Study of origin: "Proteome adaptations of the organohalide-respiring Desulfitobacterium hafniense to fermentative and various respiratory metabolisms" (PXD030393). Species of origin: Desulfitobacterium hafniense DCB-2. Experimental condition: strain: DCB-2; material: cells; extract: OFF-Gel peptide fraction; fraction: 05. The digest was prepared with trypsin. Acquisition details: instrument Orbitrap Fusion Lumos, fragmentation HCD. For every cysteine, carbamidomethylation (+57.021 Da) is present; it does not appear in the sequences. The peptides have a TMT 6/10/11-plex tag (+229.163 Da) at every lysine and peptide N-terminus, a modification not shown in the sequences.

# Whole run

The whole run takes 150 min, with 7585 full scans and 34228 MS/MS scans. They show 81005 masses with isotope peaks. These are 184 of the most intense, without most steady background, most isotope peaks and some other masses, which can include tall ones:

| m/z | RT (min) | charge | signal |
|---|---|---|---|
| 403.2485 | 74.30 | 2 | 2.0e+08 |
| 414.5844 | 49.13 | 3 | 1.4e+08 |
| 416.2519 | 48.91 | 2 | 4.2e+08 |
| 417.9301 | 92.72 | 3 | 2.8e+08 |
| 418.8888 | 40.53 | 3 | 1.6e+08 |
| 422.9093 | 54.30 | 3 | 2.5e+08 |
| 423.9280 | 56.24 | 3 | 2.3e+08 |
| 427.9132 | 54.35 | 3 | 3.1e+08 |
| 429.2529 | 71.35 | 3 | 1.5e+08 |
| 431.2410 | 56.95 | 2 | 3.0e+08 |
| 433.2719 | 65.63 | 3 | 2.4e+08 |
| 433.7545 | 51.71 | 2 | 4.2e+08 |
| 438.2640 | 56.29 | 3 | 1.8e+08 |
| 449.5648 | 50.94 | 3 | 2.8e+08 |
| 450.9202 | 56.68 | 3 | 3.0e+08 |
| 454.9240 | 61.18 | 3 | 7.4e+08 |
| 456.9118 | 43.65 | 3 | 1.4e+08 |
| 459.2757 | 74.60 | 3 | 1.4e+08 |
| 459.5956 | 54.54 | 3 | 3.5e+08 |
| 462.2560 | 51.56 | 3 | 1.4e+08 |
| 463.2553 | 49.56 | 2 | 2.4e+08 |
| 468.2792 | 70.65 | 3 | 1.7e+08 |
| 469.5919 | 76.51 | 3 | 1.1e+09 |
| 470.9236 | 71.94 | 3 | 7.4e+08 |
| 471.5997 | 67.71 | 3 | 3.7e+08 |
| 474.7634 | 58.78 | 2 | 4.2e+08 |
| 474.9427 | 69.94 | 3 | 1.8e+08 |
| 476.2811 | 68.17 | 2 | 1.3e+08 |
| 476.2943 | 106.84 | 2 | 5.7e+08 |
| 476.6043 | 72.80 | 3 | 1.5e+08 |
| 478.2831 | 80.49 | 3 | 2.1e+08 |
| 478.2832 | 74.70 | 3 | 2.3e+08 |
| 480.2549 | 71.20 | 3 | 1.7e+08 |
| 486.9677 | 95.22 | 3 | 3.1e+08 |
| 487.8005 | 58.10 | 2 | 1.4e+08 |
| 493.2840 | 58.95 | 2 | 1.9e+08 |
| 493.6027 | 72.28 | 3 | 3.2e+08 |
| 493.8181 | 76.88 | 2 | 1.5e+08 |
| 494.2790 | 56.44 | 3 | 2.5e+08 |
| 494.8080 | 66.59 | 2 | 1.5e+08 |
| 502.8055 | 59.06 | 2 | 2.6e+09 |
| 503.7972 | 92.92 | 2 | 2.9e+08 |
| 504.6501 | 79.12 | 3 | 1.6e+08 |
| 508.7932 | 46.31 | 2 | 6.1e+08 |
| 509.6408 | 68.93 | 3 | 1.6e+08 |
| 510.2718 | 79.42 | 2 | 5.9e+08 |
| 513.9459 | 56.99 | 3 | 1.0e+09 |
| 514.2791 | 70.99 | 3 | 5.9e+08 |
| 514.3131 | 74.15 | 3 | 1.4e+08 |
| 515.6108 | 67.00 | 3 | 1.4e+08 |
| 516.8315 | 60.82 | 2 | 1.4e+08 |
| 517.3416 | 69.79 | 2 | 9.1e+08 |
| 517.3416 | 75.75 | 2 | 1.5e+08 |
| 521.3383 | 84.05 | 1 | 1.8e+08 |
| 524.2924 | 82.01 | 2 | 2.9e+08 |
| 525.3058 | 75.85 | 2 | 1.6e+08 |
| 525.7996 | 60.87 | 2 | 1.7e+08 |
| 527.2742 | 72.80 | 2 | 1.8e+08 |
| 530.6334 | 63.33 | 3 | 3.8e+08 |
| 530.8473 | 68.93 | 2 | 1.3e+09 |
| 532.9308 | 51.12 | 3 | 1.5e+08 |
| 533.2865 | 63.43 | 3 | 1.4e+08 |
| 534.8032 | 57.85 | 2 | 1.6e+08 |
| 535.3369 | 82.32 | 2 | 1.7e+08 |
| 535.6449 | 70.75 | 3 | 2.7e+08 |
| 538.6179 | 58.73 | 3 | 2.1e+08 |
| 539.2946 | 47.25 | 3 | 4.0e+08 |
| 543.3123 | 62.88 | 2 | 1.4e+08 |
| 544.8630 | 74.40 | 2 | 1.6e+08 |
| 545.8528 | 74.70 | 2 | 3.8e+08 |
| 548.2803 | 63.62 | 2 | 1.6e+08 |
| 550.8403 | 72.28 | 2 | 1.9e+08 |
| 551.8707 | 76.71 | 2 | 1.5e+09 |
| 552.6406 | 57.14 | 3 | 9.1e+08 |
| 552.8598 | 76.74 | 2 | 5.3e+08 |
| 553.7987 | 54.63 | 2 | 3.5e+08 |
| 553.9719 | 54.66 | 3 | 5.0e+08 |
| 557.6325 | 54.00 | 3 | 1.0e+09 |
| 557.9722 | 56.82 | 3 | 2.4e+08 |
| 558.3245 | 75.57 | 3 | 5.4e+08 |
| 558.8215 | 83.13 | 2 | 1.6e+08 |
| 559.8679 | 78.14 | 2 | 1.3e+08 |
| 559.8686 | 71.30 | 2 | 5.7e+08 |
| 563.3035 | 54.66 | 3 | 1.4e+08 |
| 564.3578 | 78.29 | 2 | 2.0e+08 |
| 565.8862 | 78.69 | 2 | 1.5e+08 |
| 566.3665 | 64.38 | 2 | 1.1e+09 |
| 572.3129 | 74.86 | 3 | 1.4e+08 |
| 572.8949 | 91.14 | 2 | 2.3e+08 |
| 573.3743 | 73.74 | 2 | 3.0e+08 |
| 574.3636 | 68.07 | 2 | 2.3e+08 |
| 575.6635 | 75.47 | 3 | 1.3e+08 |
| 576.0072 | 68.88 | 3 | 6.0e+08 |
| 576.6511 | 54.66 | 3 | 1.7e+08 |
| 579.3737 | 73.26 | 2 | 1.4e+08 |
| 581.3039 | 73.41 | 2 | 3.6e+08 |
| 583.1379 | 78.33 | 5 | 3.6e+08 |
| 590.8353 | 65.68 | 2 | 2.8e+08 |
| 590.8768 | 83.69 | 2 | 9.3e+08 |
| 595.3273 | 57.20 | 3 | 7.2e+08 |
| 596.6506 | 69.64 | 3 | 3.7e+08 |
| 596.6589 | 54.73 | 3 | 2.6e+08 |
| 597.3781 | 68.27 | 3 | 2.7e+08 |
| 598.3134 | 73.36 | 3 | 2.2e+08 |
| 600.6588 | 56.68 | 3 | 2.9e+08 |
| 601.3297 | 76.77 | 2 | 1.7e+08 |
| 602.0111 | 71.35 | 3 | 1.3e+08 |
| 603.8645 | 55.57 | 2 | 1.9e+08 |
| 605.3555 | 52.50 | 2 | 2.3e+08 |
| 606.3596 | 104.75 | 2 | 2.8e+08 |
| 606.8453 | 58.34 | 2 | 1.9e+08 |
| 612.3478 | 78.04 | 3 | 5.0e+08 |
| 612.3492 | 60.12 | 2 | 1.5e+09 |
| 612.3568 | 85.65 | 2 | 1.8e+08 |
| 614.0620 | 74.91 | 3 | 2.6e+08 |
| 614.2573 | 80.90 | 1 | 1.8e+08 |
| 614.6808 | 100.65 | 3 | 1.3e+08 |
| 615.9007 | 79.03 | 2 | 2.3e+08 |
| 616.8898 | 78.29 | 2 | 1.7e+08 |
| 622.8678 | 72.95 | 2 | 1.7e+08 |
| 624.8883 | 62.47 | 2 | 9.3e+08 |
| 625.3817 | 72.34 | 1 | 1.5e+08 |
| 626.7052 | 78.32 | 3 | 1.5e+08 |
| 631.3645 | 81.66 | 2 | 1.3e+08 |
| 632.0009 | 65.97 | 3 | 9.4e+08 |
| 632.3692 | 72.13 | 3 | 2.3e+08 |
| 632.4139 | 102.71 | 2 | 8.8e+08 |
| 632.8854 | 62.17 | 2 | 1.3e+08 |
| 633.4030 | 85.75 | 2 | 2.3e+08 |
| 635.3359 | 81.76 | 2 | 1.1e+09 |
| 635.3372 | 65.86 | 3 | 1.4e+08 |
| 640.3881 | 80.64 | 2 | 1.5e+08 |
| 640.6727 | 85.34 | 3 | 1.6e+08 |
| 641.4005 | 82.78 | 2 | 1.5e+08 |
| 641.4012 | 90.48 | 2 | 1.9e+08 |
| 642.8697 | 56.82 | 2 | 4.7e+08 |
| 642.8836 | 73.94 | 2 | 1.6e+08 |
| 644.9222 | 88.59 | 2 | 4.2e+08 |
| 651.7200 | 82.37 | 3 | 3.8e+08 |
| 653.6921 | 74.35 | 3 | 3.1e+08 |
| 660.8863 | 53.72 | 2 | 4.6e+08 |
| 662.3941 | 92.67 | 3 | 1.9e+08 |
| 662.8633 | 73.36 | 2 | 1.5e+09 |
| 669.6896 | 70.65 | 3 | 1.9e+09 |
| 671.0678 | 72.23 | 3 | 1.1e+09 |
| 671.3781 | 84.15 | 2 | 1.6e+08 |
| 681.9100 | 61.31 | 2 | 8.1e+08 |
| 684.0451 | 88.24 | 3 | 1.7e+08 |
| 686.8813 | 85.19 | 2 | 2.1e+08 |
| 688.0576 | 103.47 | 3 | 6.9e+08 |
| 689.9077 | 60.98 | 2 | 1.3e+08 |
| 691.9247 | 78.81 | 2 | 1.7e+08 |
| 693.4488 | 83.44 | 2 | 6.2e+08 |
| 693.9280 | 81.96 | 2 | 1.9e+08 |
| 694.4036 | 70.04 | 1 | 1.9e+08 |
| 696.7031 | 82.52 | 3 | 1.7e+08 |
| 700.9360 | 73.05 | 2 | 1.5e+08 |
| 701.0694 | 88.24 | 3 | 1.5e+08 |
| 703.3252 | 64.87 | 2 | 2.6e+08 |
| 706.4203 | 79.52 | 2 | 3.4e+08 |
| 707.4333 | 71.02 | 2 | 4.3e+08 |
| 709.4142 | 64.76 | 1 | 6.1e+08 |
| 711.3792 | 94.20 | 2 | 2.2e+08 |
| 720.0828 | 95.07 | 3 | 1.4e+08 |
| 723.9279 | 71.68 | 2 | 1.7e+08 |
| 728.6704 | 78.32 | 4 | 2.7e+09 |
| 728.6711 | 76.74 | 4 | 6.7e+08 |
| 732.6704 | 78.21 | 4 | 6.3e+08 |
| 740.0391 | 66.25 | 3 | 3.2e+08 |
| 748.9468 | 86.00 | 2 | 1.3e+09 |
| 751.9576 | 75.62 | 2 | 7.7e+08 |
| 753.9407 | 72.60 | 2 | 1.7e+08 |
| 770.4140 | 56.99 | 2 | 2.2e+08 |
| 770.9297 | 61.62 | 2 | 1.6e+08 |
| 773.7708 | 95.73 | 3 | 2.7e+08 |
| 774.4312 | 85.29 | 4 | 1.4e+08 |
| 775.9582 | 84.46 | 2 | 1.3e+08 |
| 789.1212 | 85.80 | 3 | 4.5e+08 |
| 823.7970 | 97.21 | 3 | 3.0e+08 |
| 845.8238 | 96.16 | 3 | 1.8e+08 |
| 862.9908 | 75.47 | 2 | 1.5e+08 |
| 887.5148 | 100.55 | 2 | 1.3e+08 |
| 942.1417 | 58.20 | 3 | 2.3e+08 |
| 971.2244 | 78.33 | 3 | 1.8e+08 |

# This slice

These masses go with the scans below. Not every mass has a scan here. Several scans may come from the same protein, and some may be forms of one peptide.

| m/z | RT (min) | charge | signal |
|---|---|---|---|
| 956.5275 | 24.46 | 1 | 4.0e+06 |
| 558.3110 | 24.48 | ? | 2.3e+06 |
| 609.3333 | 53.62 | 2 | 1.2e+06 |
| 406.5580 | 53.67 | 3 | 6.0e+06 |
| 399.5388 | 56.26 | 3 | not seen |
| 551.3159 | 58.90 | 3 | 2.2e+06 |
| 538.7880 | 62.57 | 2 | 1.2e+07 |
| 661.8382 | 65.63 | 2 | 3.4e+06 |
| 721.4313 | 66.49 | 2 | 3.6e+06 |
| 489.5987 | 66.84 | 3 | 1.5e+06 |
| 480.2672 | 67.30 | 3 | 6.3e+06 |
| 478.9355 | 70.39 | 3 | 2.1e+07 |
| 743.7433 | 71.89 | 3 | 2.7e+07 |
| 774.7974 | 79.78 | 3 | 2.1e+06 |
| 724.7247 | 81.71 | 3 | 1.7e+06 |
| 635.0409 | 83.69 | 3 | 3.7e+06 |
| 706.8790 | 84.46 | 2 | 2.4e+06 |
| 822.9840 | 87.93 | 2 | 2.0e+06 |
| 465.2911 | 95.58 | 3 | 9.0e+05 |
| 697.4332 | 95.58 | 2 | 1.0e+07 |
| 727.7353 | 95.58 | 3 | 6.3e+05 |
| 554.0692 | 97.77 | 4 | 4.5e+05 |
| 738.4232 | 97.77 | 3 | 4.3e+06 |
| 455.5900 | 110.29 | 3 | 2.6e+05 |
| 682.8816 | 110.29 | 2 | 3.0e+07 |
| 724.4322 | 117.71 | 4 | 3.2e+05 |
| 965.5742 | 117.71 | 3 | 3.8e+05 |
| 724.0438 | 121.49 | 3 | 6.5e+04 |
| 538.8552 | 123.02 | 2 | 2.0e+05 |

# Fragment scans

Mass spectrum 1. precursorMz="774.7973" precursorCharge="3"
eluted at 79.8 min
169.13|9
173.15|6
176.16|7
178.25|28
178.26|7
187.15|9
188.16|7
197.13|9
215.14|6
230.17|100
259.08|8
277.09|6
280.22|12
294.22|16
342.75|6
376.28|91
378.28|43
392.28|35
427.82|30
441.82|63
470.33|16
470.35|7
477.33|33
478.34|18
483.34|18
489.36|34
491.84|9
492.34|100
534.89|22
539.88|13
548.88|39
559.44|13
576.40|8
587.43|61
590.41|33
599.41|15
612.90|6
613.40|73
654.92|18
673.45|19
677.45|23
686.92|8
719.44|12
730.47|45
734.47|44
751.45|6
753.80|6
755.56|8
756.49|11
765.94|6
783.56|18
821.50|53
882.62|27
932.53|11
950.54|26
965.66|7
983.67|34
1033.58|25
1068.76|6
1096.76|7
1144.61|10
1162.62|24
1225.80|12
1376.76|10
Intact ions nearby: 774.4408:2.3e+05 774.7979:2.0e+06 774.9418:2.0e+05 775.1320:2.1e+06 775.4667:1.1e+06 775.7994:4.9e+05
Match: KPVVTIEM(ox)ESGSTIK
Match probability: 99%
Close rivals: none found
Protein: Peptidyl-prolyl cis-trans isomerase (Dhaf_2997, B8FYU7)
What each peak is: 492.34: b5++, 230.17: cleaved tag, 376.28: y1, 613.40: b7++, 441.82: b4++, 587.43: b1, 821.50: y6, 734.47: y5, 548.88: b6++, 392.28: b3++, 489.36: y2, 983.67: b5, 590.41: y3, 882.62: b4, 950.54: y7, 1033.58: y8-CH4SO, 1162.62: y9-CH4SO, 677.45: y4, 783.56: b3, 483.34: b5-H2O++, 294.22: b1++, 539.88: b6-H2O++, 559.44: a1, 1225.80: b7, 932.53: y7-H2O, 1376.76: y11-CH4SO, 187.15: internal TI-CO, 197.13: internal PV, 169.13: internal PV-CO, 259.08: internal EM(ox)-H2O, 755.56: a3, 686.92: b8++, 965.66: b5-H2O, 1096.76: b6, 751.45: b9++, 342.75: b2++, 215.14: internal TI, 277.09: internal EM(ox), 1068.76: a6

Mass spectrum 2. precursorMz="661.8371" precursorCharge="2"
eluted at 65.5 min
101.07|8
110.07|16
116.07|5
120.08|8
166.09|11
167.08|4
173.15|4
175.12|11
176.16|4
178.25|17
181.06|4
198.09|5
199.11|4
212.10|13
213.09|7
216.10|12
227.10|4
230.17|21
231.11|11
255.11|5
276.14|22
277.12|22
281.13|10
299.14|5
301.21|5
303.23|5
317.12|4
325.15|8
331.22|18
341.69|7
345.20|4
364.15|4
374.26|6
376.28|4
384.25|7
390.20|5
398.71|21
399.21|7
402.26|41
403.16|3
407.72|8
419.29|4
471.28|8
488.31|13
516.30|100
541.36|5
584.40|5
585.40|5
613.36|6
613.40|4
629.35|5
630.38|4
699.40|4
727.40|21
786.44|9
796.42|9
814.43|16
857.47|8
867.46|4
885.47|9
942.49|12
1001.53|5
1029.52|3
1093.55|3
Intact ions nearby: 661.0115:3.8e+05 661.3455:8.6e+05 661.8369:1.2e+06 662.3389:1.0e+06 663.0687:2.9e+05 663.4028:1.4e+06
Match: TANPNSAGSQF
Match probability: 99%
Close rivals: none found
Protein: Peptidyl-prolyl cis-trans isomerase (Dhaf_2997, B8FYU7)
What each peak is: 516.30: b3, 402.26: b2, 277.12: y2-NH3, 276.14: y2-H2O, 727.40: b5, 230.17: cleaved tag, 331.22: b1, 814.43: b6, 488.31: a3, 212.10: internal NP, 216.10: internal SQ, 942.49: b8, 166.09: y1, 281.13: internal PNS-H2O, 786.44: a6, 885.47: b7, 796.42: b6-H2O, 857.47: a7, 120.08: immonium F, 101.07: immonium Q, 384.25: b2-H2O, 374.26: a2, 613.36: b4, 198.09: internal SQ-H2O, 303.23: a1, 1001.53: a9, 299.14: internal PNS, 699.40: a5, 867.46: b7-H2O, 364.15: y3-NH3, 1029.52: b9

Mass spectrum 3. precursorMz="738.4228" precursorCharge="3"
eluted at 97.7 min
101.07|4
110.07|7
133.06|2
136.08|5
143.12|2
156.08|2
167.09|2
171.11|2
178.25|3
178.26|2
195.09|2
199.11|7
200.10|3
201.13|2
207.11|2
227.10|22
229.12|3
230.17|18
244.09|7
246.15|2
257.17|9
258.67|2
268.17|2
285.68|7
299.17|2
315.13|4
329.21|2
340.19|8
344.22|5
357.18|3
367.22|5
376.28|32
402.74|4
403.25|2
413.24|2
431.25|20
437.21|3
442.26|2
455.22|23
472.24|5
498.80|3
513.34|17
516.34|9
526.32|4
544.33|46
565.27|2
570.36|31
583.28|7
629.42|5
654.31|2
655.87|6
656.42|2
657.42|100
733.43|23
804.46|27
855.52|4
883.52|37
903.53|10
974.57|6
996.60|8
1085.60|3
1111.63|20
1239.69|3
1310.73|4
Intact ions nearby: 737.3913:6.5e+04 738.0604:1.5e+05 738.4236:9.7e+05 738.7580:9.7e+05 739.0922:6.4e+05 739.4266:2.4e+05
Match: NSILPELDQAVAYGHK
Match probability: 99%
Close rivals: none found
Protein: Cobalt-precorrin-5B C(1)-methyltransferase (cbiD, Q24Q31)
What each peak is: 657.42: b4, 544.33: b3, 883.52: b6, 376.28: y1, 570.36: y3, 804.46: y5, 455.22: internal PELD, 733.43: y4, 227.10: internal PE, 1111.63: b8, 431.25: b2, 230.17: cleaved tag, 513.34: y2, 903.53: y6, 257.17: y2++, 516.34: a3, 996.60: b7, 340.19: internal LPE, 285.68: y3++, 110.07: immonium H, 583.28: internal PELDQ, 244.09: internal DQ, 199.11: internal PE-CO, 974.57: y7, 367.22: y4++, 136.08: immonium Y, 344.22: b1, 629.42: a4, 402.74: y5++, 101.07: immonium Q, 1310.73: b10, 855.52: a6, 315.13: internal DQA, 526.32: b3-H2O, 229.12: internal LD, 1239.69: b9, 357.18: internal LDQ, 200.10: internal QA, 1085.60: y8-NH3, 654.31: internal PELDQA, 403.25: a2, 167.09: internal GH-CO, 171.11: internal AV, 195.09: internal GH, 413.24: b2-H2O, 299.17: internal QAV, 143.12: internal AV-CO, 201.13: internal SI

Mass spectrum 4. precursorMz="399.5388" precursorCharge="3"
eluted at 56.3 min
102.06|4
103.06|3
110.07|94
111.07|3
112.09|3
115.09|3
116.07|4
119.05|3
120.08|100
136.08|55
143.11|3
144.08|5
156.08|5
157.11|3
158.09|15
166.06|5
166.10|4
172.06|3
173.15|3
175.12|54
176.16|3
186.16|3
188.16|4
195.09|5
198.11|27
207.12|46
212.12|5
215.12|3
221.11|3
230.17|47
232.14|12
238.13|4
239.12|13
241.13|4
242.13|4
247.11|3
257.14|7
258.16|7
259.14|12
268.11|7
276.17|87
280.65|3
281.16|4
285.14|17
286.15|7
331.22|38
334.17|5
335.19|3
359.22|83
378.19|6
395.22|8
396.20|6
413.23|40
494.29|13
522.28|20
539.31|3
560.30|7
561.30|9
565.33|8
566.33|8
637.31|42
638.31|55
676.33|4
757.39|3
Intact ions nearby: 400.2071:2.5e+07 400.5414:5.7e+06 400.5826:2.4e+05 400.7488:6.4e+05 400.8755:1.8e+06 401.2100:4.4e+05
Match: EYDFHTR
Match probability: 99%
Close rivals: none found
Protein: Nucleotide sugar dehydrogenase (Dhaf_4504, B8FWK7)
What each peak is: 120.08: immonium F, 110.07: immonium H, 276.17: y2, 359.22: b1, 136.08: immonium Y, 175.12: y1, 230.17: cleaved tag, 207.12: y3++, 637.31: b3, 413.23: y3, 331.22: a1, 198.11: y3-H2O++, 522.28: b2, 285.14: internal FH, 158.09: y1-NH3, 239.12: internal HT, 494.29: a2, 259.14: y2-NH3, 395.22: y3-H2O, 560.30: y4, 257.14: internal FH-CO, 258.16: y2-H2O, 396.20: y3-NH3, 102.06: immonium E, 280.65: y4++, 221.11: internal HT-H2O, 157.11: y1-H2O, 112.09: immonium R-NH3

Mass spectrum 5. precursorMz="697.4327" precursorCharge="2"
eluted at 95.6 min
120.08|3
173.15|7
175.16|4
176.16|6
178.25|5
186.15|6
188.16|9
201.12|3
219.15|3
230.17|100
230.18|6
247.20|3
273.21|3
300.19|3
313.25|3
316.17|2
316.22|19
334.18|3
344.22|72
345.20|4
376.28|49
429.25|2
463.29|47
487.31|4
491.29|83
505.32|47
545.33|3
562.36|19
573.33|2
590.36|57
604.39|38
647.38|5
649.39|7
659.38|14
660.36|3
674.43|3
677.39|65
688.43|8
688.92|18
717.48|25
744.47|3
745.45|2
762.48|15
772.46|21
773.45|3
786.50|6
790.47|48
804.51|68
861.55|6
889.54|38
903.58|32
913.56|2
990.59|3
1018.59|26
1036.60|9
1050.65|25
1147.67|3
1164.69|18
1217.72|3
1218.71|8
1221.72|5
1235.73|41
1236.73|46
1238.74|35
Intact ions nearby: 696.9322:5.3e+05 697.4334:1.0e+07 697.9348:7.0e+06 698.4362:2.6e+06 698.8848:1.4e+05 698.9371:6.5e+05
Match: NFVSLVEK
Match probability: 99%
Close rivals: none found
Protein: Peptidyl-prolyl cis-trans isomerase (Dhaf_2997, B8FYU7)
What each peak is: 230.17: cleaved tag, 491.29: b2, 344.22: b1, 804.51: y5, 677.39: b4, 590.36: b3, 376.28: y1, 790.47: b5, 463.29: a2, 505.32: y2, 604.39: y3, 889.54: b6, 903.58: y6, 1018.59: b7, 717.48: y4, 1050.65: y7, 772.46: b5-H2O, 316.22: a1, 562.36: a3, 688.92: parent-NH3++, 762.48: a5, 659.38: b4-H2O, 688.43: parent-H2O++, 649.39: a4, 861.55: a6, 786.50: y5-H2O, 487.31: y2-H2O, 773.45: b5-NH3, 201.12: internal SL, 120.08: immonium F, 660.36: b4-NH3, 300.19: internal VSL, 990.59: a7, 334.18: internal FVS, 573.33: b3-NH3, 316.17: internal FVS-H2O

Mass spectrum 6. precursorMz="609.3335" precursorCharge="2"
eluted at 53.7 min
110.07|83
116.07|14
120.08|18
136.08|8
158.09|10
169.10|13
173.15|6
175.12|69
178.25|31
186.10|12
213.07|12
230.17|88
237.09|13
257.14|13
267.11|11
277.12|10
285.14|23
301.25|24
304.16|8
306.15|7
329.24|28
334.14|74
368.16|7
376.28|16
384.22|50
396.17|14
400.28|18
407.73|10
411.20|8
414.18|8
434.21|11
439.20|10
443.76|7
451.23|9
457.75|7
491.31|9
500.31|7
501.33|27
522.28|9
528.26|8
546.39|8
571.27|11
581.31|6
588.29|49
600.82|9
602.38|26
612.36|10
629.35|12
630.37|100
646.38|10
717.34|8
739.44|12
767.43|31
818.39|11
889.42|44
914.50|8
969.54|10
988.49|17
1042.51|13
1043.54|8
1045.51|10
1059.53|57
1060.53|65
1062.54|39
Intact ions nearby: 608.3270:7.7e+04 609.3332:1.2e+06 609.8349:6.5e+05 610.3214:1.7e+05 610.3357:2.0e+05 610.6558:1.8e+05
Match: VATEHFER
Match probability: 99%
Close rivals: none found
Protein: tRNA-dihydrouridine synthase (Dhaf_0161, B8FZE6)
What each peak is: 630.37: b4, 230.17: cleaved tag, 110.07: immonium H, 175.12: y1, 384.22: b5++, 588.29: y4, 889.42: y7, 767.43: b5, 329.24: b1, 501.33: b3, 602.38: a4, 301.25: a1, 285.14: internal HF, 400.28: b2, 120.08: immonium F, 396.17: internal EHF-H2O, 257.14: internal HF-CO, 739.44: a5, 434.21: y3-NH3, 818.39: y6, 571.27: y4-NH3, 267.11: internal EH, 277.12: internal FE, 158.09: y1-NH3, 612.36: b4-H2O, 439.20: internal ATEH, 522.28: b7++, 600.82: parent-NH3++, 451.23: y3, 304.16: y2, 1043.54: b7, 414.18: internal EHF, 914.50: b6, 717.34: y5, 368.16: internal TEH, 457.75: b6++

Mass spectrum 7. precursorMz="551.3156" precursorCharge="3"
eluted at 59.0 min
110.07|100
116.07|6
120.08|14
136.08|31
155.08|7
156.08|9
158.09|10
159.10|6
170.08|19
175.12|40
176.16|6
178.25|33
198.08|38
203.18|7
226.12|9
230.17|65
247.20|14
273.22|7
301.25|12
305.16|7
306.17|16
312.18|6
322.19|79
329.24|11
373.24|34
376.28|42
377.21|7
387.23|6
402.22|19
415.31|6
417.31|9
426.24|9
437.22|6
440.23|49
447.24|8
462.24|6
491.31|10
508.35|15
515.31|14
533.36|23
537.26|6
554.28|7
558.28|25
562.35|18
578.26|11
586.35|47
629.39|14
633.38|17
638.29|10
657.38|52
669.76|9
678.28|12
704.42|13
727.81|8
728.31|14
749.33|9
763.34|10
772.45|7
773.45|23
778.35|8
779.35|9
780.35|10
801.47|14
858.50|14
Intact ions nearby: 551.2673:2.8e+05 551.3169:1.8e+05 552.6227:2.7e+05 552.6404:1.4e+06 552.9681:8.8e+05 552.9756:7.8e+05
Match: GDIAAHGPAAADK
Match probability: 99%
Close rivals: none found
Protein: Cysteine-rich domain-containing protein (Dhaf_3863, B8FS91)
What each peak is: 110.07: immonium H, 230.17: cleaved tag, 657.38: b5, 586.35: b4, 376.28: y1, 402.22: b2, 562.35: y3, 633.38: y4, 858.50: y7, 801.47: y6, 515.31: b3, 629.39: a5, 704.42: y5, 491.31: y2, 426.24: b7++, 226.12: internal GPA

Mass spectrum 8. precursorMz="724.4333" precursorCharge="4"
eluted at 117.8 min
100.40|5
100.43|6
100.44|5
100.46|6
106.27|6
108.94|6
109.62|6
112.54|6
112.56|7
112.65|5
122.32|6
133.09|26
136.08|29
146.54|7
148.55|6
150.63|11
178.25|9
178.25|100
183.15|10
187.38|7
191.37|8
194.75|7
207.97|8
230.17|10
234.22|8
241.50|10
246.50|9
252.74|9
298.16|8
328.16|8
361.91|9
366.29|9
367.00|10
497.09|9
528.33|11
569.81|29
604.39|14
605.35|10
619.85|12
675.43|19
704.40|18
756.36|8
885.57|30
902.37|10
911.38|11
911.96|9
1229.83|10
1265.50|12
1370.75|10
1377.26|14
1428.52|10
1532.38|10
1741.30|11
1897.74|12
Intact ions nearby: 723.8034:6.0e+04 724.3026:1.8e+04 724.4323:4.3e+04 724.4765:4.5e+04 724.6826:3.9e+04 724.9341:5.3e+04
Match: LQDHSATVGVIGLGYVGLPLAVEK
Match probability: 90%
Close rivals: none found
Protein: Nucleotide sugar dehydrogenase (Dhaf_4504, B8FWK7)
What each peak is: 885.57: y6, 136.08: immonium Y, 569.81: b9++, 675.43: y4, 704.40: b12++, 604.39: y3, 230.17: cleaved tag

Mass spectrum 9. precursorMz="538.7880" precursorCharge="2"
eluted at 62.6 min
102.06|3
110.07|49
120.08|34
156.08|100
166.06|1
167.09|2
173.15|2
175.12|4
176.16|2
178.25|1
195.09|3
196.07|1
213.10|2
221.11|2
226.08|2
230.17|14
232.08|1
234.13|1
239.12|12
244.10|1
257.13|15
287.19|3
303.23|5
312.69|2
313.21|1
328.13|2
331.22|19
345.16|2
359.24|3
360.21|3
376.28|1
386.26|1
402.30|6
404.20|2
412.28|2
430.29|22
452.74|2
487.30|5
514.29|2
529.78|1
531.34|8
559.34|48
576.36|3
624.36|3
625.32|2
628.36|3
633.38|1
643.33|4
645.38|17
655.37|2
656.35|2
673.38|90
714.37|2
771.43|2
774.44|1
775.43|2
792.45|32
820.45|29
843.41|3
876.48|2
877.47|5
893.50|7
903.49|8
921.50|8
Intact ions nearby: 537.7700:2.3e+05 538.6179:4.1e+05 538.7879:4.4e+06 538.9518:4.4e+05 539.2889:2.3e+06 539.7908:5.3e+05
Match: TVENFTH
Match probability: 99%
Close rivals: none found
Protein: FAD linked oxidase domain protein (Dhaf_4518, B8FWM1)
What each peak is: 156.08: y1, 673.38: b4, 110.07: immonium H, 559.34: b3, 120.08: immonium F, 792.45: a5, 820.45: b5, 430.29: b2, 331.22: b1, 645.38: a4, 257.13: y2, 230.17: cleaved tag, 239.12: y2-H2O, 921.50: b6, 531.34: a3, 903.49: b6-H2O, 893.50: a6, 402.30: a2, 303.23: a1, 102.06: immonium E, 655.37: b4-H2O, 412.28: b2-H2O, 226.08: internal EN-H2O, 656.35: b4-NH3, 404.20: y3, 529.78: parent-H2O++, 244.10: internal EN

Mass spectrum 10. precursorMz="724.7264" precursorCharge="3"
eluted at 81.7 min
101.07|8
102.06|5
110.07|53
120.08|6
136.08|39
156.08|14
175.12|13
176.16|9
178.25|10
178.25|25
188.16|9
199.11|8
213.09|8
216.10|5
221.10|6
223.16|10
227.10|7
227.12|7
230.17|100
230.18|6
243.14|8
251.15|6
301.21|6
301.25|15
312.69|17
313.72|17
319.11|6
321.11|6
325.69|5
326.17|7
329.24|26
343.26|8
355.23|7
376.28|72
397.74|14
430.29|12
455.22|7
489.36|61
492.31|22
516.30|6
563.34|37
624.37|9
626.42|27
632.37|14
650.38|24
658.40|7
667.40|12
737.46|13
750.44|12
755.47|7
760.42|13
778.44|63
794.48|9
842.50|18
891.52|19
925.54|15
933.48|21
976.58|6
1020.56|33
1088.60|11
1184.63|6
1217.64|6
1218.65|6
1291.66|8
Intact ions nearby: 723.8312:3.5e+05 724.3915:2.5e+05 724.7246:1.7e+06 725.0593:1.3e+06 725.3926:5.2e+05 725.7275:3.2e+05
Match: VYASQIEYM(ox)SEHLK
Match probability: 99%
Close rivals: none found
Protein: 2-isopropylmalate synthase (leuA, Q24PE3)
What each peak is: 230.17: cleaved tag, 376.28: y1, 778.44: b5, 489.36: y2, 110.07: immonium H, 136.08: immonium Y, 563.34: b3, 1020.56: b7, 626.42: y3, 329.24: b1, 650.38: b4, 492.31: b2, 891.52: b6, 842.50: y5, 313.72: y3++, 301.25: a1, 925.54: y6-CH4SO, 632.37: b4-H2O, 737.46: y4-H2O, 760.42: b5-H2O, 750.44: a5, 1088.60: y7-CH4SO, 223.16: internal HL-CO, 243.14: internal IE, 101.07: immonium Q, 755.47: y4, 1218.65: y8-CH4SO 13C, 251.15: internal HL, 1217.64: y8-CH4SO, 216.10: internal SQ, 102.06: immonium E

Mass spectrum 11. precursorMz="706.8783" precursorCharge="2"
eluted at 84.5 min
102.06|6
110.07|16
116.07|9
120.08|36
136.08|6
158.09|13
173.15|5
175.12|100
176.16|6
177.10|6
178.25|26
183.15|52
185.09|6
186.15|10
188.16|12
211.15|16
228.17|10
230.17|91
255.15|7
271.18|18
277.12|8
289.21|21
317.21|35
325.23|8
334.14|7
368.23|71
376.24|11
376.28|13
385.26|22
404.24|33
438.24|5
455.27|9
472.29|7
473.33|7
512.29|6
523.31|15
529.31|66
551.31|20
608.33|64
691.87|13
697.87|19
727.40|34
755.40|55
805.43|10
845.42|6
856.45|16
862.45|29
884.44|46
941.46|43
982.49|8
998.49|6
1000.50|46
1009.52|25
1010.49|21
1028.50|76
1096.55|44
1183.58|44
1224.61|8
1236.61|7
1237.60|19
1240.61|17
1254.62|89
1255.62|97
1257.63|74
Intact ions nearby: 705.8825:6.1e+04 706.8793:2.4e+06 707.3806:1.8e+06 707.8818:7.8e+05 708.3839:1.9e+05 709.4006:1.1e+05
Match: SSFGFEGSPIR
Match probability: 99%
Close rivals: none found
Protein: GTPase Der (der, B8G2P9)
What each peak is: 175.12: y1, 230.17: cleaved tag, 1028.50: b8, 368.23: y3-NH3, 529.31: y5, 608.33: b4, 755.40: b5, 183.15: internal PI-CO, 884.44: b6, 1000.50: a8, 1096.55: y10, 941.46: b7, 120.08: immonium F, 317.21: b1, 727.40: a5, 404.24: b2, 862.45: y8, 1009.52: y9, 385.26: y3, 289.21: a1, 1010.49: b8-H2O, 551.31: b3, 697.87: parent-H2O++, 271.18: y2-NH3, 211.15: internal PI, 856.45: a6, 523.31: a3, 158.09: y1-NH3, 376.24: a2, 805.43: y7, 455.27: y4-NH3, 277.12: internal FE, 472.29: y4, 334.14: internal GFE, 185.09: internal SP, 102.06: immonium E, 845.42: y8-NH3, 512.29: y5-NH3

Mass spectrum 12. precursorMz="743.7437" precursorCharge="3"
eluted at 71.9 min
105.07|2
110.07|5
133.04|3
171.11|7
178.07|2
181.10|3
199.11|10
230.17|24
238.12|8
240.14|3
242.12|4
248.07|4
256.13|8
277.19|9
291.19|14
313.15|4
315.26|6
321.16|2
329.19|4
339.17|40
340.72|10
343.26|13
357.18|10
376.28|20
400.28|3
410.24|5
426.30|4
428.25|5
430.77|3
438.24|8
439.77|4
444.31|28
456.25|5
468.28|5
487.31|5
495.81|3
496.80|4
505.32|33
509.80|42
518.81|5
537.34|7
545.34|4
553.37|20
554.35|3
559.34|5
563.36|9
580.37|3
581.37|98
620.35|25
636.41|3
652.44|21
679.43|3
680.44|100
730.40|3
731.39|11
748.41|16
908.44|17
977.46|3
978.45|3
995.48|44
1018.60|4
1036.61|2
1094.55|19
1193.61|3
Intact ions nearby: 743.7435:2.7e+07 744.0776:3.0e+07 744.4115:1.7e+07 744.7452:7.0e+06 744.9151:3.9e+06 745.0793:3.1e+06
Match: ITHVPTGTVVSCQDEK
Match probability: 99%
Close rivals: none found
Protein: Peptide chain release factor 1 (prfA, B8FZ76)
What each peak is: 680.44: b4, 581.37: b3, 995.48: y6, 509.80: b8-H2O++, 505.32: y2, 444.31: b2, 620.35: y3, 230.17: cleaved tag, 652.44: a4, 553.37: a3, 376.28: y1, 1094.55: y7, 908.44: y5, 748.41: y4, 291.19: b3++, 343.26: b1, 731.39: y4-NH3, 199.11: internal PT, 357.18: internal PTGT, 340.72: b4++, 563.36: b3-H2O, 238.12: internal PTG-H2O, 256.13: internal PTG, 171.11: internal PT-CO, 315.26: a1, 487.31: y2-H2O, 559.34: b9-H2O++, 518.81: b8++, 110.07: immonium H, 456.25: internal PTGTV, 468.28: b7++, 426.30: b2-H2O, 439.77: b6++, 248.07: internal SC, 1018.60: b8-H2O, 977.46: y6-H2O, 1193.61: y8, 730.40: y4-H2O, 978.45: y6-NH3, 181.10: internal PT-H2O, 430.77: b6-H2O++, 133.04: immonium C(cam), 1036.61: b8

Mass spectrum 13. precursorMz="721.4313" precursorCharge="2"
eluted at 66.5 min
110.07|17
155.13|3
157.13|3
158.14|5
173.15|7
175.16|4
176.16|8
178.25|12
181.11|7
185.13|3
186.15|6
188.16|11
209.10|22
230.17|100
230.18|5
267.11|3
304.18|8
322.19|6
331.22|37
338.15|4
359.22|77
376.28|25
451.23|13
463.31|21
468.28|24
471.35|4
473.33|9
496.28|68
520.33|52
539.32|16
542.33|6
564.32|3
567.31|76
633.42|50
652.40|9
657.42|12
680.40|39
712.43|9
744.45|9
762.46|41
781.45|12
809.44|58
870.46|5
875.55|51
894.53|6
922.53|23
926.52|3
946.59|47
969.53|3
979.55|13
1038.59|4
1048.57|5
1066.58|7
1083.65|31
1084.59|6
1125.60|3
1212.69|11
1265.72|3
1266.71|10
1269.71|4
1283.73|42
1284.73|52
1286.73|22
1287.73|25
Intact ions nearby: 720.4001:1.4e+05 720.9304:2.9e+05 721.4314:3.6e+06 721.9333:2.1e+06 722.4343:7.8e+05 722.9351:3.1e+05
Match: EHALELGSK
Match probability: 99%
Close rivals: none found
Protein: 2-isopropylmalate synthase (leuA, Q24PE3)
What each peak is: 230.17: cleaved tag, 359.22: b1, 567.31: b3, 496.28: b2, 809.44: b5, 520.33: y3, 875.55: y6, 633.42: y4, 946.59: y7, 762.46: y5, 680.40: b4, 331.22: a1, 1083.65: y8, 376.28: y1, 468.28: a2, 922.53: b6, 209.10: internal HA, 463.31: y2, 110.07: immonium H, 539.32: a3, 451.23: internal HALE, 979.55: b7, 781.45: a5, 652.40: a4, 712.43: parent-H2O++, 744.45: y5-H2O, 1066.58: b8, 181.11: internal HA-CO, 542.33: y8++, 894.53: a6, 322.19: internal HAL, 1048.57: b8-H2O, 1038.59: a8, 157.13: internal AL-CO, 185.13: internal AL

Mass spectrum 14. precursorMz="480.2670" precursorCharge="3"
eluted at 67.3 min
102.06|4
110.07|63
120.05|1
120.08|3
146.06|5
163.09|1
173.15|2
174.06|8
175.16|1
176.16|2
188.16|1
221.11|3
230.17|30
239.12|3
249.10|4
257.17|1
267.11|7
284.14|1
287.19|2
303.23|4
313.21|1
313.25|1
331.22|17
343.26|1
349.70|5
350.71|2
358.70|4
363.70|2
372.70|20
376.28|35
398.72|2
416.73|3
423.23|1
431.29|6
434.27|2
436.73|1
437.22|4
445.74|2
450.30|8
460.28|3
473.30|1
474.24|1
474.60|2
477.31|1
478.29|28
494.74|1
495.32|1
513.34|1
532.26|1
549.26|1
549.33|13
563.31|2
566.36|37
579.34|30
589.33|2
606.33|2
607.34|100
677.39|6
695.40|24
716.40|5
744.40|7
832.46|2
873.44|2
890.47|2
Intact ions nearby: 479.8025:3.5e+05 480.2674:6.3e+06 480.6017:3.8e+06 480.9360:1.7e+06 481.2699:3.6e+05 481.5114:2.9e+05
Match: TFEHEW(kyn)K
Match probability: 90%
Close rivals: none found
Protein: Na(+)/H(+) antiporter NhaA (nhaA, B8FPI3)
What each peak is: 607.34: b3, 110.07: immonium H, 566.36: y2, 376.28: y1, 230.17: cleaved tag, 579.34: a3, 478.29: b2, 695.40: y3, 372.70: b4++, 331.22: b1, 549.33: y2-NH3, 450.30: a2, 267.11: internal EH, 744.40: b4, 677.39: y3-H2O, 716.40: a4, 102.06: immonium E, 249.10: internal EH-H2O, 437.22: b5++, 303.23: a1, 120.08: immonium F, 239.12: internal EH-CO, 460.28: b2-H2O, 416.73: y4++, 832.46: y4, 363.70: b4-H2O++, 589.33: b3-H2O, 873.44: b5, 532.26: b6++

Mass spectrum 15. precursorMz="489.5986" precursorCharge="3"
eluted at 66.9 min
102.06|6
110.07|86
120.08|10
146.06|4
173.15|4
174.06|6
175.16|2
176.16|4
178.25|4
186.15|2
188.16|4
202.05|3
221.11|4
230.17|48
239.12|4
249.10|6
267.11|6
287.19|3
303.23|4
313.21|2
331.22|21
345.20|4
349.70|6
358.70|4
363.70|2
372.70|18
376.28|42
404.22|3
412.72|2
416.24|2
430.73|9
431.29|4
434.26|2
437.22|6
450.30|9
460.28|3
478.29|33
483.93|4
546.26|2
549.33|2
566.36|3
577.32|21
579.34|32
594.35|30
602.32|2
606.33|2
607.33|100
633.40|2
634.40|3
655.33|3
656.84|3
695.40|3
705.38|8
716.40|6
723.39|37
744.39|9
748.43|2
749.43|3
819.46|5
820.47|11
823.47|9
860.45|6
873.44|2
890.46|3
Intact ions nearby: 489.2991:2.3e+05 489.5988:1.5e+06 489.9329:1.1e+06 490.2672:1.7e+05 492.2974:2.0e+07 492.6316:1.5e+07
Compared with scan 14, the neutral mass is about 27.99 Da heavier. The peaks in common include scan 14's b1, b2, b3, b4, b4++, b5, b5++ and y1. Moved by the same mass, divided by the ion's charge: scan 14's b6++ to 546.26, y2 to 594.35, y3 to 723.39, y4 to 860.45, y4++ to 430.73.
Match: TFEHEW(diox)K
Match probability: 90%
Close rivals: none found
Protein: Na(+)/H(+) antiporter NhaA (nhaA, B8FPI3)
What each peak is: 607.33: b3, 110.07: immonium H, 230.17: cleaved tag, 376.28: y1, 723.39: y3, 478.29: b2, 579.34: a3, 594.35: y2, 577.32: y2-NH3, 331.22: b1, 372.70: b4++, 120.08: immonium F, 744.39: b4, 450.30: a2, 430.73: y4++, 705.38: y3-H2O, 267.11: internal EH, 102.06: immonium E, 860.45: y4, 437.22: b5++, 716.40: a4, 249.10: internal EH-H2O, 303.23: a1, 239.12: internal EH-CO, 460.28: b2-H2O, 546.26: b6++, 363.70: b4-H2O++, 873.44: b5

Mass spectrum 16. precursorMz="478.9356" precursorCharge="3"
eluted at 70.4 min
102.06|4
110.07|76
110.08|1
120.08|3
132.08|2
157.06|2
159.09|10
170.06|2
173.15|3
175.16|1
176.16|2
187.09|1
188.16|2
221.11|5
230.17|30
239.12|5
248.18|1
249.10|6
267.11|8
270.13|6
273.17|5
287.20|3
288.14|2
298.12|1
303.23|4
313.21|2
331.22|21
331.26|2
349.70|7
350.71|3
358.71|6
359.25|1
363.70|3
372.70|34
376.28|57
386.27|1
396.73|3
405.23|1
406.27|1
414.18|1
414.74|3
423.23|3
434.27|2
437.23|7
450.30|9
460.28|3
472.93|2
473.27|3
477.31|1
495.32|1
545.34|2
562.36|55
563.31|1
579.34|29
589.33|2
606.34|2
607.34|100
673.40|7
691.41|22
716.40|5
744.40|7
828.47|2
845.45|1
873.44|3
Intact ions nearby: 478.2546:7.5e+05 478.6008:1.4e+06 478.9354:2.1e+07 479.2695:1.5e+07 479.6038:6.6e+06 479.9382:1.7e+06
Against scan 14, the neutral mass is about 3.99 Da lighter. Shared peaks include scan 14's b1, b3, b4, b4++, b5, b5++ and y1. Moved by the same mass, divided by the ion's charge: that scan's y2 to 562.36, y3 to 691.41, y4 to 828.47, y4++ to 414.74.
Match: TFEHEWK
Match probability: 99%
Close rivals: none found
Protein: Na(+)/H(+) antiporter NhaA (nhaA, B8FPI3)
What each peak is: 607.34: b3, 110.07: immonium H, 376.28: y1, 562.36: y2, 372.70: b4++, 230.17: cleaved tag, 579.34: a3, 691.41: y3, 331.22: b1, 159.09: immonium W, 450.30: a2, 267.11: internal EH, 437.23: b5++, 673.40: y3-H2O, 744.40: b4, 249.10: internal EH-H2O, 716.40: a4, 273.17: y2-NH3++, 239.12: internal EH-CO, 102.06: immonium E, 303.23: a1, 414.74: y4++, 460.28: b2-H2O, 120.08: immonium F, 363.70: b4-H2O++, 873.44: b5, 545.34: y2-NH3, 472.93: parent-H2O+++, 828.47: y4, 589.33: b3-H2O, 359.25: y1-NH3, 845.45: a5, 414.18: internal FEH

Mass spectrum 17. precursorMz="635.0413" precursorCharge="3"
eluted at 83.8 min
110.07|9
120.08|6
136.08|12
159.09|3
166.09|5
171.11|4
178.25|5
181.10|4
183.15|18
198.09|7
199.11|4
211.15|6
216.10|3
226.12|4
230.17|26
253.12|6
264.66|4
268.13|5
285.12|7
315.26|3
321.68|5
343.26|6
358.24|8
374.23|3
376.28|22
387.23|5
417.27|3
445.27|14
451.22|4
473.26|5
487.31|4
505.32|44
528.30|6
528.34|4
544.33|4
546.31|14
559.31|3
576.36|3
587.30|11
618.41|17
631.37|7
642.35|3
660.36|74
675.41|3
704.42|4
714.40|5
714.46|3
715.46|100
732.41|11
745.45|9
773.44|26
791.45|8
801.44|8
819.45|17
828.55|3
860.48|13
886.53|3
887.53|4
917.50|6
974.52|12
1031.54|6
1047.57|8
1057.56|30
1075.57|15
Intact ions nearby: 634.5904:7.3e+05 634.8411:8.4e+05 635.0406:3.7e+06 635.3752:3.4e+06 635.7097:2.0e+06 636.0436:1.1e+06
Match: GSATNLSGGTIPIEK
Match probability: 99%
Close rivals: none found
Protein: FAD linked oxidase domain protein (Dhaf_4518, B8FWM1)
What each peak is: 715.46: y4, 660.36: b5, 505.32: y2, 1057.56: b10-H2O, 773.44: b6, 230.17: cleaved tag, 376.28: y1, 183.15: internal IP-CO, 618.41: y3, 1075.57: b10, 546.31: b4, 445.27: b3, 860.48: b7, 974.52: b9, 745.45: a6, 1047.57: a10, 358.24: y4++, 198.09: internal TN-H2O, 917.50: b8, 211.15: internal IP, 528.30: b4-H2O, 487.31: y2-H2O, 374.23: b2, 417.27: a3, 828.55: y5, 642.35: b5-H2O, 216.10: internal TN

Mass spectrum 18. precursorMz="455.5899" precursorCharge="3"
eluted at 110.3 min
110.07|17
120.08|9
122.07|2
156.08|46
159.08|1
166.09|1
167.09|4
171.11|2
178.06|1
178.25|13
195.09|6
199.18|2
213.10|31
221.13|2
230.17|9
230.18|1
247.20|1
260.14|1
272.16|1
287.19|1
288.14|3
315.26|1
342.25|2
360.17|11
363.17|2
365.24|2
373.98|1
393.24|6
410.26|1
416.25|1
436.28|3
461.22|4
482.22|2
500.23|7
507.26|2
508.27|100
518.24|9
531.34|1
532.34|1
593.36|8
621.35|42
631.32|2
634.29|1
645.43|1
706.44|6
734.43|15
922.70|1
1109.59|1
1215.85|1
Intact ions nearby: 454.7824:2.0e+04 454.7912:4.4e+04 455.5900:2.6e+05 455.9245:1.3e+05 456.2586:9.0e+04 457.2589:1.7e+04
Match: YDLLIGTFGH
Match probability: 99%
Close rivals: none found
Protein: FAD linked oxidase domain protein (Dhaf_4518, B8FWM1)
What each peak is: 508.27: b2, 156.08: y1, 621.35: b3, 213.10: y2, 110.07: immonium H, 734.43: b4, 360.17: y3, 120.08: immonium F, 518.24: y5, 230.17: cleaved tag, 593.36: a3, 500.23: y5-H2O, 393.24: b1, 195.09: y2-H2O, 706.44: a4, 461.22: y4, 631.32: y6, 363.17: internal GTFG, 171.11: internal IG, 365.24: a1, 272.16: internal IGT, 159.08: internal GT

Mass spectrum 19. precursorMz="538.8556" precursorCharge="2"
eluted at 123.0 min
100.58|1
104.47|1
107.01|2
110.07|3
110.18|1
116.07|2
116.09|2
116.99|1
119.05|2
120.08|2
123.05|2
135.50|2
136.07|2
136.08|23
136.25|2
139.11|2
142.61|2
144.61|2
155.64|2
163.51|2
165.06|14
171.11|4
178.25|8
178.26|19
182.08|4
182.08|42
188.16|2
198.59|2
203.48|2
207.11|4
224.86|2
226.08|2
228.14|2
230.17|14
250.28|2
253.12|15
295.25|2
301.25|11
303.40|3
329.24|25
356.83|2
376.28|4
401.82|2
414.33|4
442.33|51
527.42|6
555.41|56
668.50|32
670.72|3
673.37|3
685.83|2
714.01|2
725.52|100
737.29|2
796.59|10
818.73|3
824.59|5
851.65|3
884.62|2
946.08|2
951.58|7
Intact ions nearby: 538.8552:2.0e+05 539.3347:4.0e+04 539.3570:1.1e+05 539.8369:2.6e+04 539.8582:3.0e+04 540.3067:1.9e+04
Match: VLILGVAY
Match probability: 99%
Close rivals: none found
Protein: Nucleotide sugar dehydrogenase (Dhaf_4504, B8FWK7)
What each peak is: 725.52: b5, 555.41: b3, 442.33: b2, 182.08: y1, 668.50: b4, 329.24: b1, 136.08: immonium Y, 253.12: y2, 230.17: cleaved tag, 301.25: a1, 796.59: a6, 527.42: a3, 824.59: b6, 414.33: a2, 171.11: internal LG, 228.14: internal GVA

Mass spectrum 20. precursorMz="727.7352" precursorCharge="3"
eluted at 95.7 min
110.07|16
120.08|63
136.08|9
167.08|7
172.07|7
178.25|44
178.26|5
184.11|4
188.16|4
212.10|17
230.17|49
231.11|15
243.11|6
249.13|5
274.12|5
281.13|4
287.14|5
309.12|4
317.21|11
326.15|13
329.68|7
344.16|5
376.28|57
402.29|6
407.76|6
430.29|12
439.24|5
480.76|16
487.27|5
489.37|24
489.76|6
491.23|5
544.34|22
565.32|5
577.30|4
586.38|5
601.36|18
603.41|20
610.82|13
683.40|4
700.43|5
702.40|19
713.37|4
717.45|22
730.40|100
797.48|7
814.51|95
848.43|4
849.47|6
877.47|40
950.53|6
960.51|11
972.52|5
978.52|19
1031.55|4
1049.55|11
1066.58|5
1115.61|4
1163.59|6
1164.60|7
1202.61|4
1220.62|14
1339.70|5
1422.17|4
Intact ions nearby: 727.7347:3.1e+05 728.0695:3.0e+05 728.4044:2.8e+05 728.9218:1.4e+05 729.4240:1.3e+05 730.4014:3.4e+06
Match: SINGEFTANGFPNNLK
Match probability: 99%
Close rivals: none found
Protein: Peptidyl-prolyl cis-trans isomerase (Dhaf_2997, B8FYU7)
What each peak is: 730.40: b5, 814.51: y5, 120.08: immonium F, 376.28: y1, 230.17: cleaved tag, 877.47: b6, 489.37: y2, 717.45: y4, 544.34: b3, 603.41: y3, 702.40: a5, 978.52: b7, 601.36: b4, 212.10: internal PN, 231.11: internal FT-H2O, 1220.62: b10, 326.15: internal PNN, 430.29: b2, 1049.55: b8, 317.21: b1, 960.51: b7-H2O, 172.07: internal NG, 797.48: y5-NH3, 1164.60: b9 13C, 402.29: a2, 1163.59: b9, 849.47: a6, 407.76: y5++, 243.11: internal ANG, 950.53: a7, 700.43: y4-NH3, 249.13: internal FT, 344.16: internal TANG, 287.14: internal TAN, 439.24: internal PNNL, 586.38: y3-NH3, 1202.61: b10-H2O, 713.37: b5-NH3, 1031.55: b8-H2O, 1115.61: y8-NH3, 184.11: internal PN-CO

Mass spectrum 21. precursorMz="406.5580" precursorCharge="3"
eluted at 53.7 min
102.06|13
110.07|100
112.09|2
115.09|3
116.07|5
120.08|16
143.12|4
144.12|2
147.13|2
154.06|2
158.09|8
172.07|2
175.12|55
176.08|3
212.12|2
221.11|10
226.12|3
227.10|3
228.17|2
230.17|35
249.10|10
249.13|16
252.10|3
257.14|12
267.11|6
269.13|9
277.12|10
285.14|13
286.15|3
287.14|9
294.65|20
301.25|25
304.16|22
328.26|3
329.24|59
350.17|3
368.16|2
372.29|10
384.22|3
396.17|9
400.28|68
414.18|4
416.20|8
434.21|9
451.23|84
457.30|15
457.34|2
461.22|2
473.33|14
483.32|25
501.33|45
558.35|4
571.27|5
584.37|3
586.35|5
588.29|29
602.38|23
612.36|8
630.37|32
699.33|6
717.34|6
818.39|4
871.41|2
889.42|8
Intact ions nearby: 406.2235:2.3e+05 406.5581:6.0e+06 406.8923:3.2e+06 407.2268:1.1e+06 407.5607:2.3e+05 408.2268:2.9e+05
The same neutral mass as scan 6, in a different charge state and at about the same time. Recurring here: that scan's b5++, y1, y2, y3, y4, y5, y6 and y7.
Match: VATEHFER
Match probability: 99%
Close rivals: none found
Protein: tRNA-dihydrouridine synthase (Dhaf_0161, B8FZE6)
What each peak is: 110.07: immonium H, 451.23: y3, 400.28: b2, 329.24: b1, 175.12: y1, 501.33: b3, 230.17: cleaved tag, 630.37: b4, 588.29: y4, 301.25: a1, 483.32: b3-H2O, 602.38: a4, 304.16: y2, 294.65: y4++, 249.13: internal FE-CO, 120.08: immonium F, 473.33: a3, 102.06: immonium E, 285.14: internal HF, 257.14: internal HF-CO, 249.10: internal EH-H2O, 277.12: internal FE, 372.29: a2, 396.17: internal EHF-H2O, 287.14: y2-NH3, 434.21: y3-NH3, 158.09: y1-NH3, 612.36: b4-H2O, 889.42: y7, 717.34: y5, 267.11: internal EH, 699.33: y5-H2O, 571.27: y4-NH3, 818.39: y6, 414.18: internal EHF, 350.17: y5-H2O++, 286.15: y2-H2O, 226.12: y3++, 384.22: b5++, 112.09: immonium R-NH3, 368.16: internal TEH, 871.41: y7-H2O

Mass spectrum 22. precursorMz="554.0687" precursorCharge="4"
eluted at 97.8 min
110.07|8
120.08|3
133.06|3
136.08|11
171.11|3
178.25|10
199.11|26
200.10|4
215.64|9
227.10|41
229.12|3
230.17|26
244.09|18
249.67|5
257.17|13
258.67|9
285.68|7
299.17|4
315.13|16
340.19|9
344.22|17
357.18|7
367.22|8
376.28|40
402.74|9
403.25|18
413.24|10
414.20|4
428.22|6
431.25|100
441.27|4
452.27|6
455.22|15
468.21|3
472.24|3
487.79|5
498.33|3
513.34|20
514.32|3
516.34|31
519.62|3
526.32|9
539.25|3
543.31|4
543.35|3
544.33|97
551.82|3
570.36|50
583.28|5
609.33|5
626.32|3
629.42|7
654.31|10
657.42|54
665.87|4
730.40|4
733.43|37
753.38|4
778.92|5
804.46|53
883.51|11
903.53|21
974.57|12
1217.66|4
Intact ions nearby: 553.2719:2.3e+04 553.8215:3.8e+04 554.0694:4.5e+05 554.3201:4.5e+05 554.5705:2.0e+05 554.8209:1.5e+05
Same neutral mass as scan 3, in a different charge state and at about the same time. Recurring here: that scan's y3, y3++, y4, y4++, y5, y5++, y6 and y7.
Match: NSILPELDQAVAYGHK
Match probability: 99%
Close rivals: none found
Protein: Cobalt-precorrin-5B C(1)-methyltransferase (cbiD, Q24Q31)
What each peak is: 431.25: b2, 544.33: b3, 657.42: b4, 804.46: y5, 570.36: y3, 227.10: internal PE, 376.28: y1, 733.43: y4, 516.34: a3, 199.11: internal PE-CO, 230.17: cleaved tag, 903.53: y6, 513.34: y2, 403.25: a2, 244.09: internal DQ, 344.22: b1, 315.13: internal DQA, 455.22: internal PELD, 257.17: y2++, 974.57: y7, 136.08: immonium Y, 883.51: b6, 413.24: b2-H2O, 654.31: internal PELDQA, 340.19: internal LPE, 526.32: b3-H2O, 402.74: y5++, 110.07: immonium H, 367.22: y4++, 629.42: a4, 285.68: y3++, 357.18: internal LDQ, 428.22: internal LDQA, 452.27: y6++, 487.79: y7++, 583.28: internal PELDQ, 609.33: y9++, 778.92: y12++, 543.31: y8-NH3++, 414.20: internal DQAV, 1217.66: y9, 665.87: y10++, 730.40: y11++, 299.17: internal QAV, 200.10: internal QA, 519.62: y12+++, 229.12: internal LD, 551.82: y8++, 171.11: internal AV

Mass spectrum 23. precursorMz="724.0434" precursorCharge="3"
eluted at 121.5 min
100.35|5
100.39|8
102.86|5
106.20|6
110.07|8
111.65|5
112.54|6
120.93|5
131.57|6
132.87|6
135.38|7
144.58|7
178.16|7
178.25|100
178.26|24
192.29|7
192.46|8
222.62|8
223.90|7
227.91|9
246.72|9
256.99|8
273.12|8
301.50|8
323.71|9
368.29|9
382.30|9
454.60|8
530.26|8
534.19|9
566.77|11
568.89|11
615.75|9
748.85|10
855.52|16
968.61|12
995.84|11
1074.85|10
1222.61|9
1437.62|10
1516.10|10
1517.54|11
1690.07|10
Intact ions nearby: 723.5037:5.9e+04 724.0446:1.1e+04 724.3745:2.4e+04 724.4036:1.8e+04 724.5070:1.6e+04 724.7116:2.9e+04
Match: none found

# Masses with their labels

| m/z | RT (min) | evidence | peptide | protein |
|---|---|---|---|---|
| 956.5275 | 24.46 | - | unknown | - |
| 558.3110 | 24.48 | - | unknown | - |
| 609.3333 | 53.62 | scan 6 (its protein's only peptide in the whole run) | VATEHFER | tRNA-dihydrouridine synthase (B8FZE6) (rests on one peptide) |
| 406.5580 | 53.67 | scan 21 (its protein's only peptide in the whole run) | VATEHFER | tRNA-dihydrouridine synthase (B8FZE6) (rests on one peptide) |
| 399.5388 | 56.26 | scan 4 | EYDFHTR | Nucleotide sugar dehydrogenase (B8FWK7) |
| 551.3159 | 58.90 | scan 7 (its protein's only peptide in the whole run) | GDIAAHGPAAADK | Cysteine-rich domain-containing protein (B8FS91) (rests on one peptide) |
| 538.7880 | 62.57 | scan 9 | TVENFTH | FAD linked oxidase domain protein (B8FWM1) |
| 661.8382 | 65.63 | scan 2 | TANPNSAGSQF | Peptidyl-prolyl cis-trans isomerase (B8FYU7) |
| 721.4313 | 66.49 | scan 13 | EHALELGSK | leuA |
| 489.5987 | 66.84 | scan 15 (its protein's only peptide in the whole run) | TFEHEW(diox)K | nhaA (rests on one peptide) |
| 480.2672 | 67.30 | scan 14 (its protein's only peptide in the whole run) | TFEHEW(kyn)K | nhaA (rests on one peptide) |
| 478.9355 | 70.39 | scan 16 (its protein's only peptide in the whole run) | TFEHEWK | nhaA (rests on one peptide) |
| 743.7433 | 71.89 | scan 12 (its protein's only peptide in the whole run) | ITHVPTGTVVSCQDEK | prfA (rests on one peptide) |
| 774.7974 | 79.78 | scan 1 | KPVVTIEM(ox)ESGSTIK | Peptidyl-prolyl cis-trans isomerase (B8FYU7) |
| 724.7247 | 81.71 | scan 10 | VYASQIEYM(ox)SEHLK | leuA |
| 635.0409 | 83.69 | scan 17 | GSATNLSGGTIPIEK | FAD linked oxidase domain protein (B8FWM1) |
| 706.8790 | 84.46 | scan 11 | SSFGFEGSPIR | der |
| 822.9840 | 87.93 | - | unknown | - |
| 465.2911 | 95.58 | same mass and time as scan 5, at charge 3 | NFVSLVEK | Peptidyl-prolyl cis-trans isomerase (B8FYU7) |
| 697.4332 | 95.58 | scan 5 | NFVSLVEK | Peptidyl-prolyl cis-trans isomerase (B8FYU7) |
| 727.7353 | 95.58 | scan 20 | SINGEFTANGFPNNLK | Peptidyl-prolyl cis-trans isomerase (B8FYU7) |
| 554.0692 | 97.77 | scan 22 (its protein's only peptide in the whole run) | NSILPELDQAVAYGHK | cbiD (rests on one peptide) |
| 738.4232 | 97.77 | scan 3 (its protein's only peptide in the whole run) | NSILPELDQAVAYGHK | cbiD (rests on one peptide) |
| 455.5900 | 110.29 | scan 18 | YDLLIGTFGH | FAD linked oxidase domain protein (B8FWM1) |
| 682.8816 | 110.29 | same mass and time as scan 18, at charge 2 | YDLLIGTFGH | FAD linked oxidase domain protein (B8FWM1) |
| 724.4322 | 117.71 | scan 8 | LQDHSATVGVIGLGYVGLPLAVEK | Nucleotide sugar dehydrogenase (B8FWK7) |
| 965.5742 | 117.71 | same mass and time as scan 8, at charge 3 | LQDHSATVGVIGLGYVGLPLAVEK | Nucleotide sugar dehydrogenase (B8FWK7) |
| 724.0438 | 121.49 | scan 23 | unknown | - |
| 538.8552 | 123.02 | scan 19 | VLILGVAY | Nucleotide sugar dehydrogenase (B8FWK7) |

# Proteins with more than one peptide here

- Scans 1, 2, 5 and 20: 4 peptides of Peptidyl-prolyl cis-trans isomerase (Dhaf_2997, B8FYU7). These scans cover residues 10-24, 38-45, 78-93 and 104-114 of its 169 residues.
- Scans 4, 8 and 19: 3 peptides of Nucleotide sugar dehydrogenase (Dhaf_4504, B8FWK7). These scans cover residues 22-45, 299-305 and 341-348 of its 451 residues.
- Scans 9, 17 and 18: 3 peptides of FAD linked oxidase domain protein (Dhaf_4518, B8FWM1). These scans cover residues 72-86, 261-267 and 364-373 of its 462 residues.
- Scans 10 and 13: 2 peptides of 2-isopropylmalate synthase (leuA, Q24PE3). These scans cover residues 220-233 and 501-509 of its 557 residues.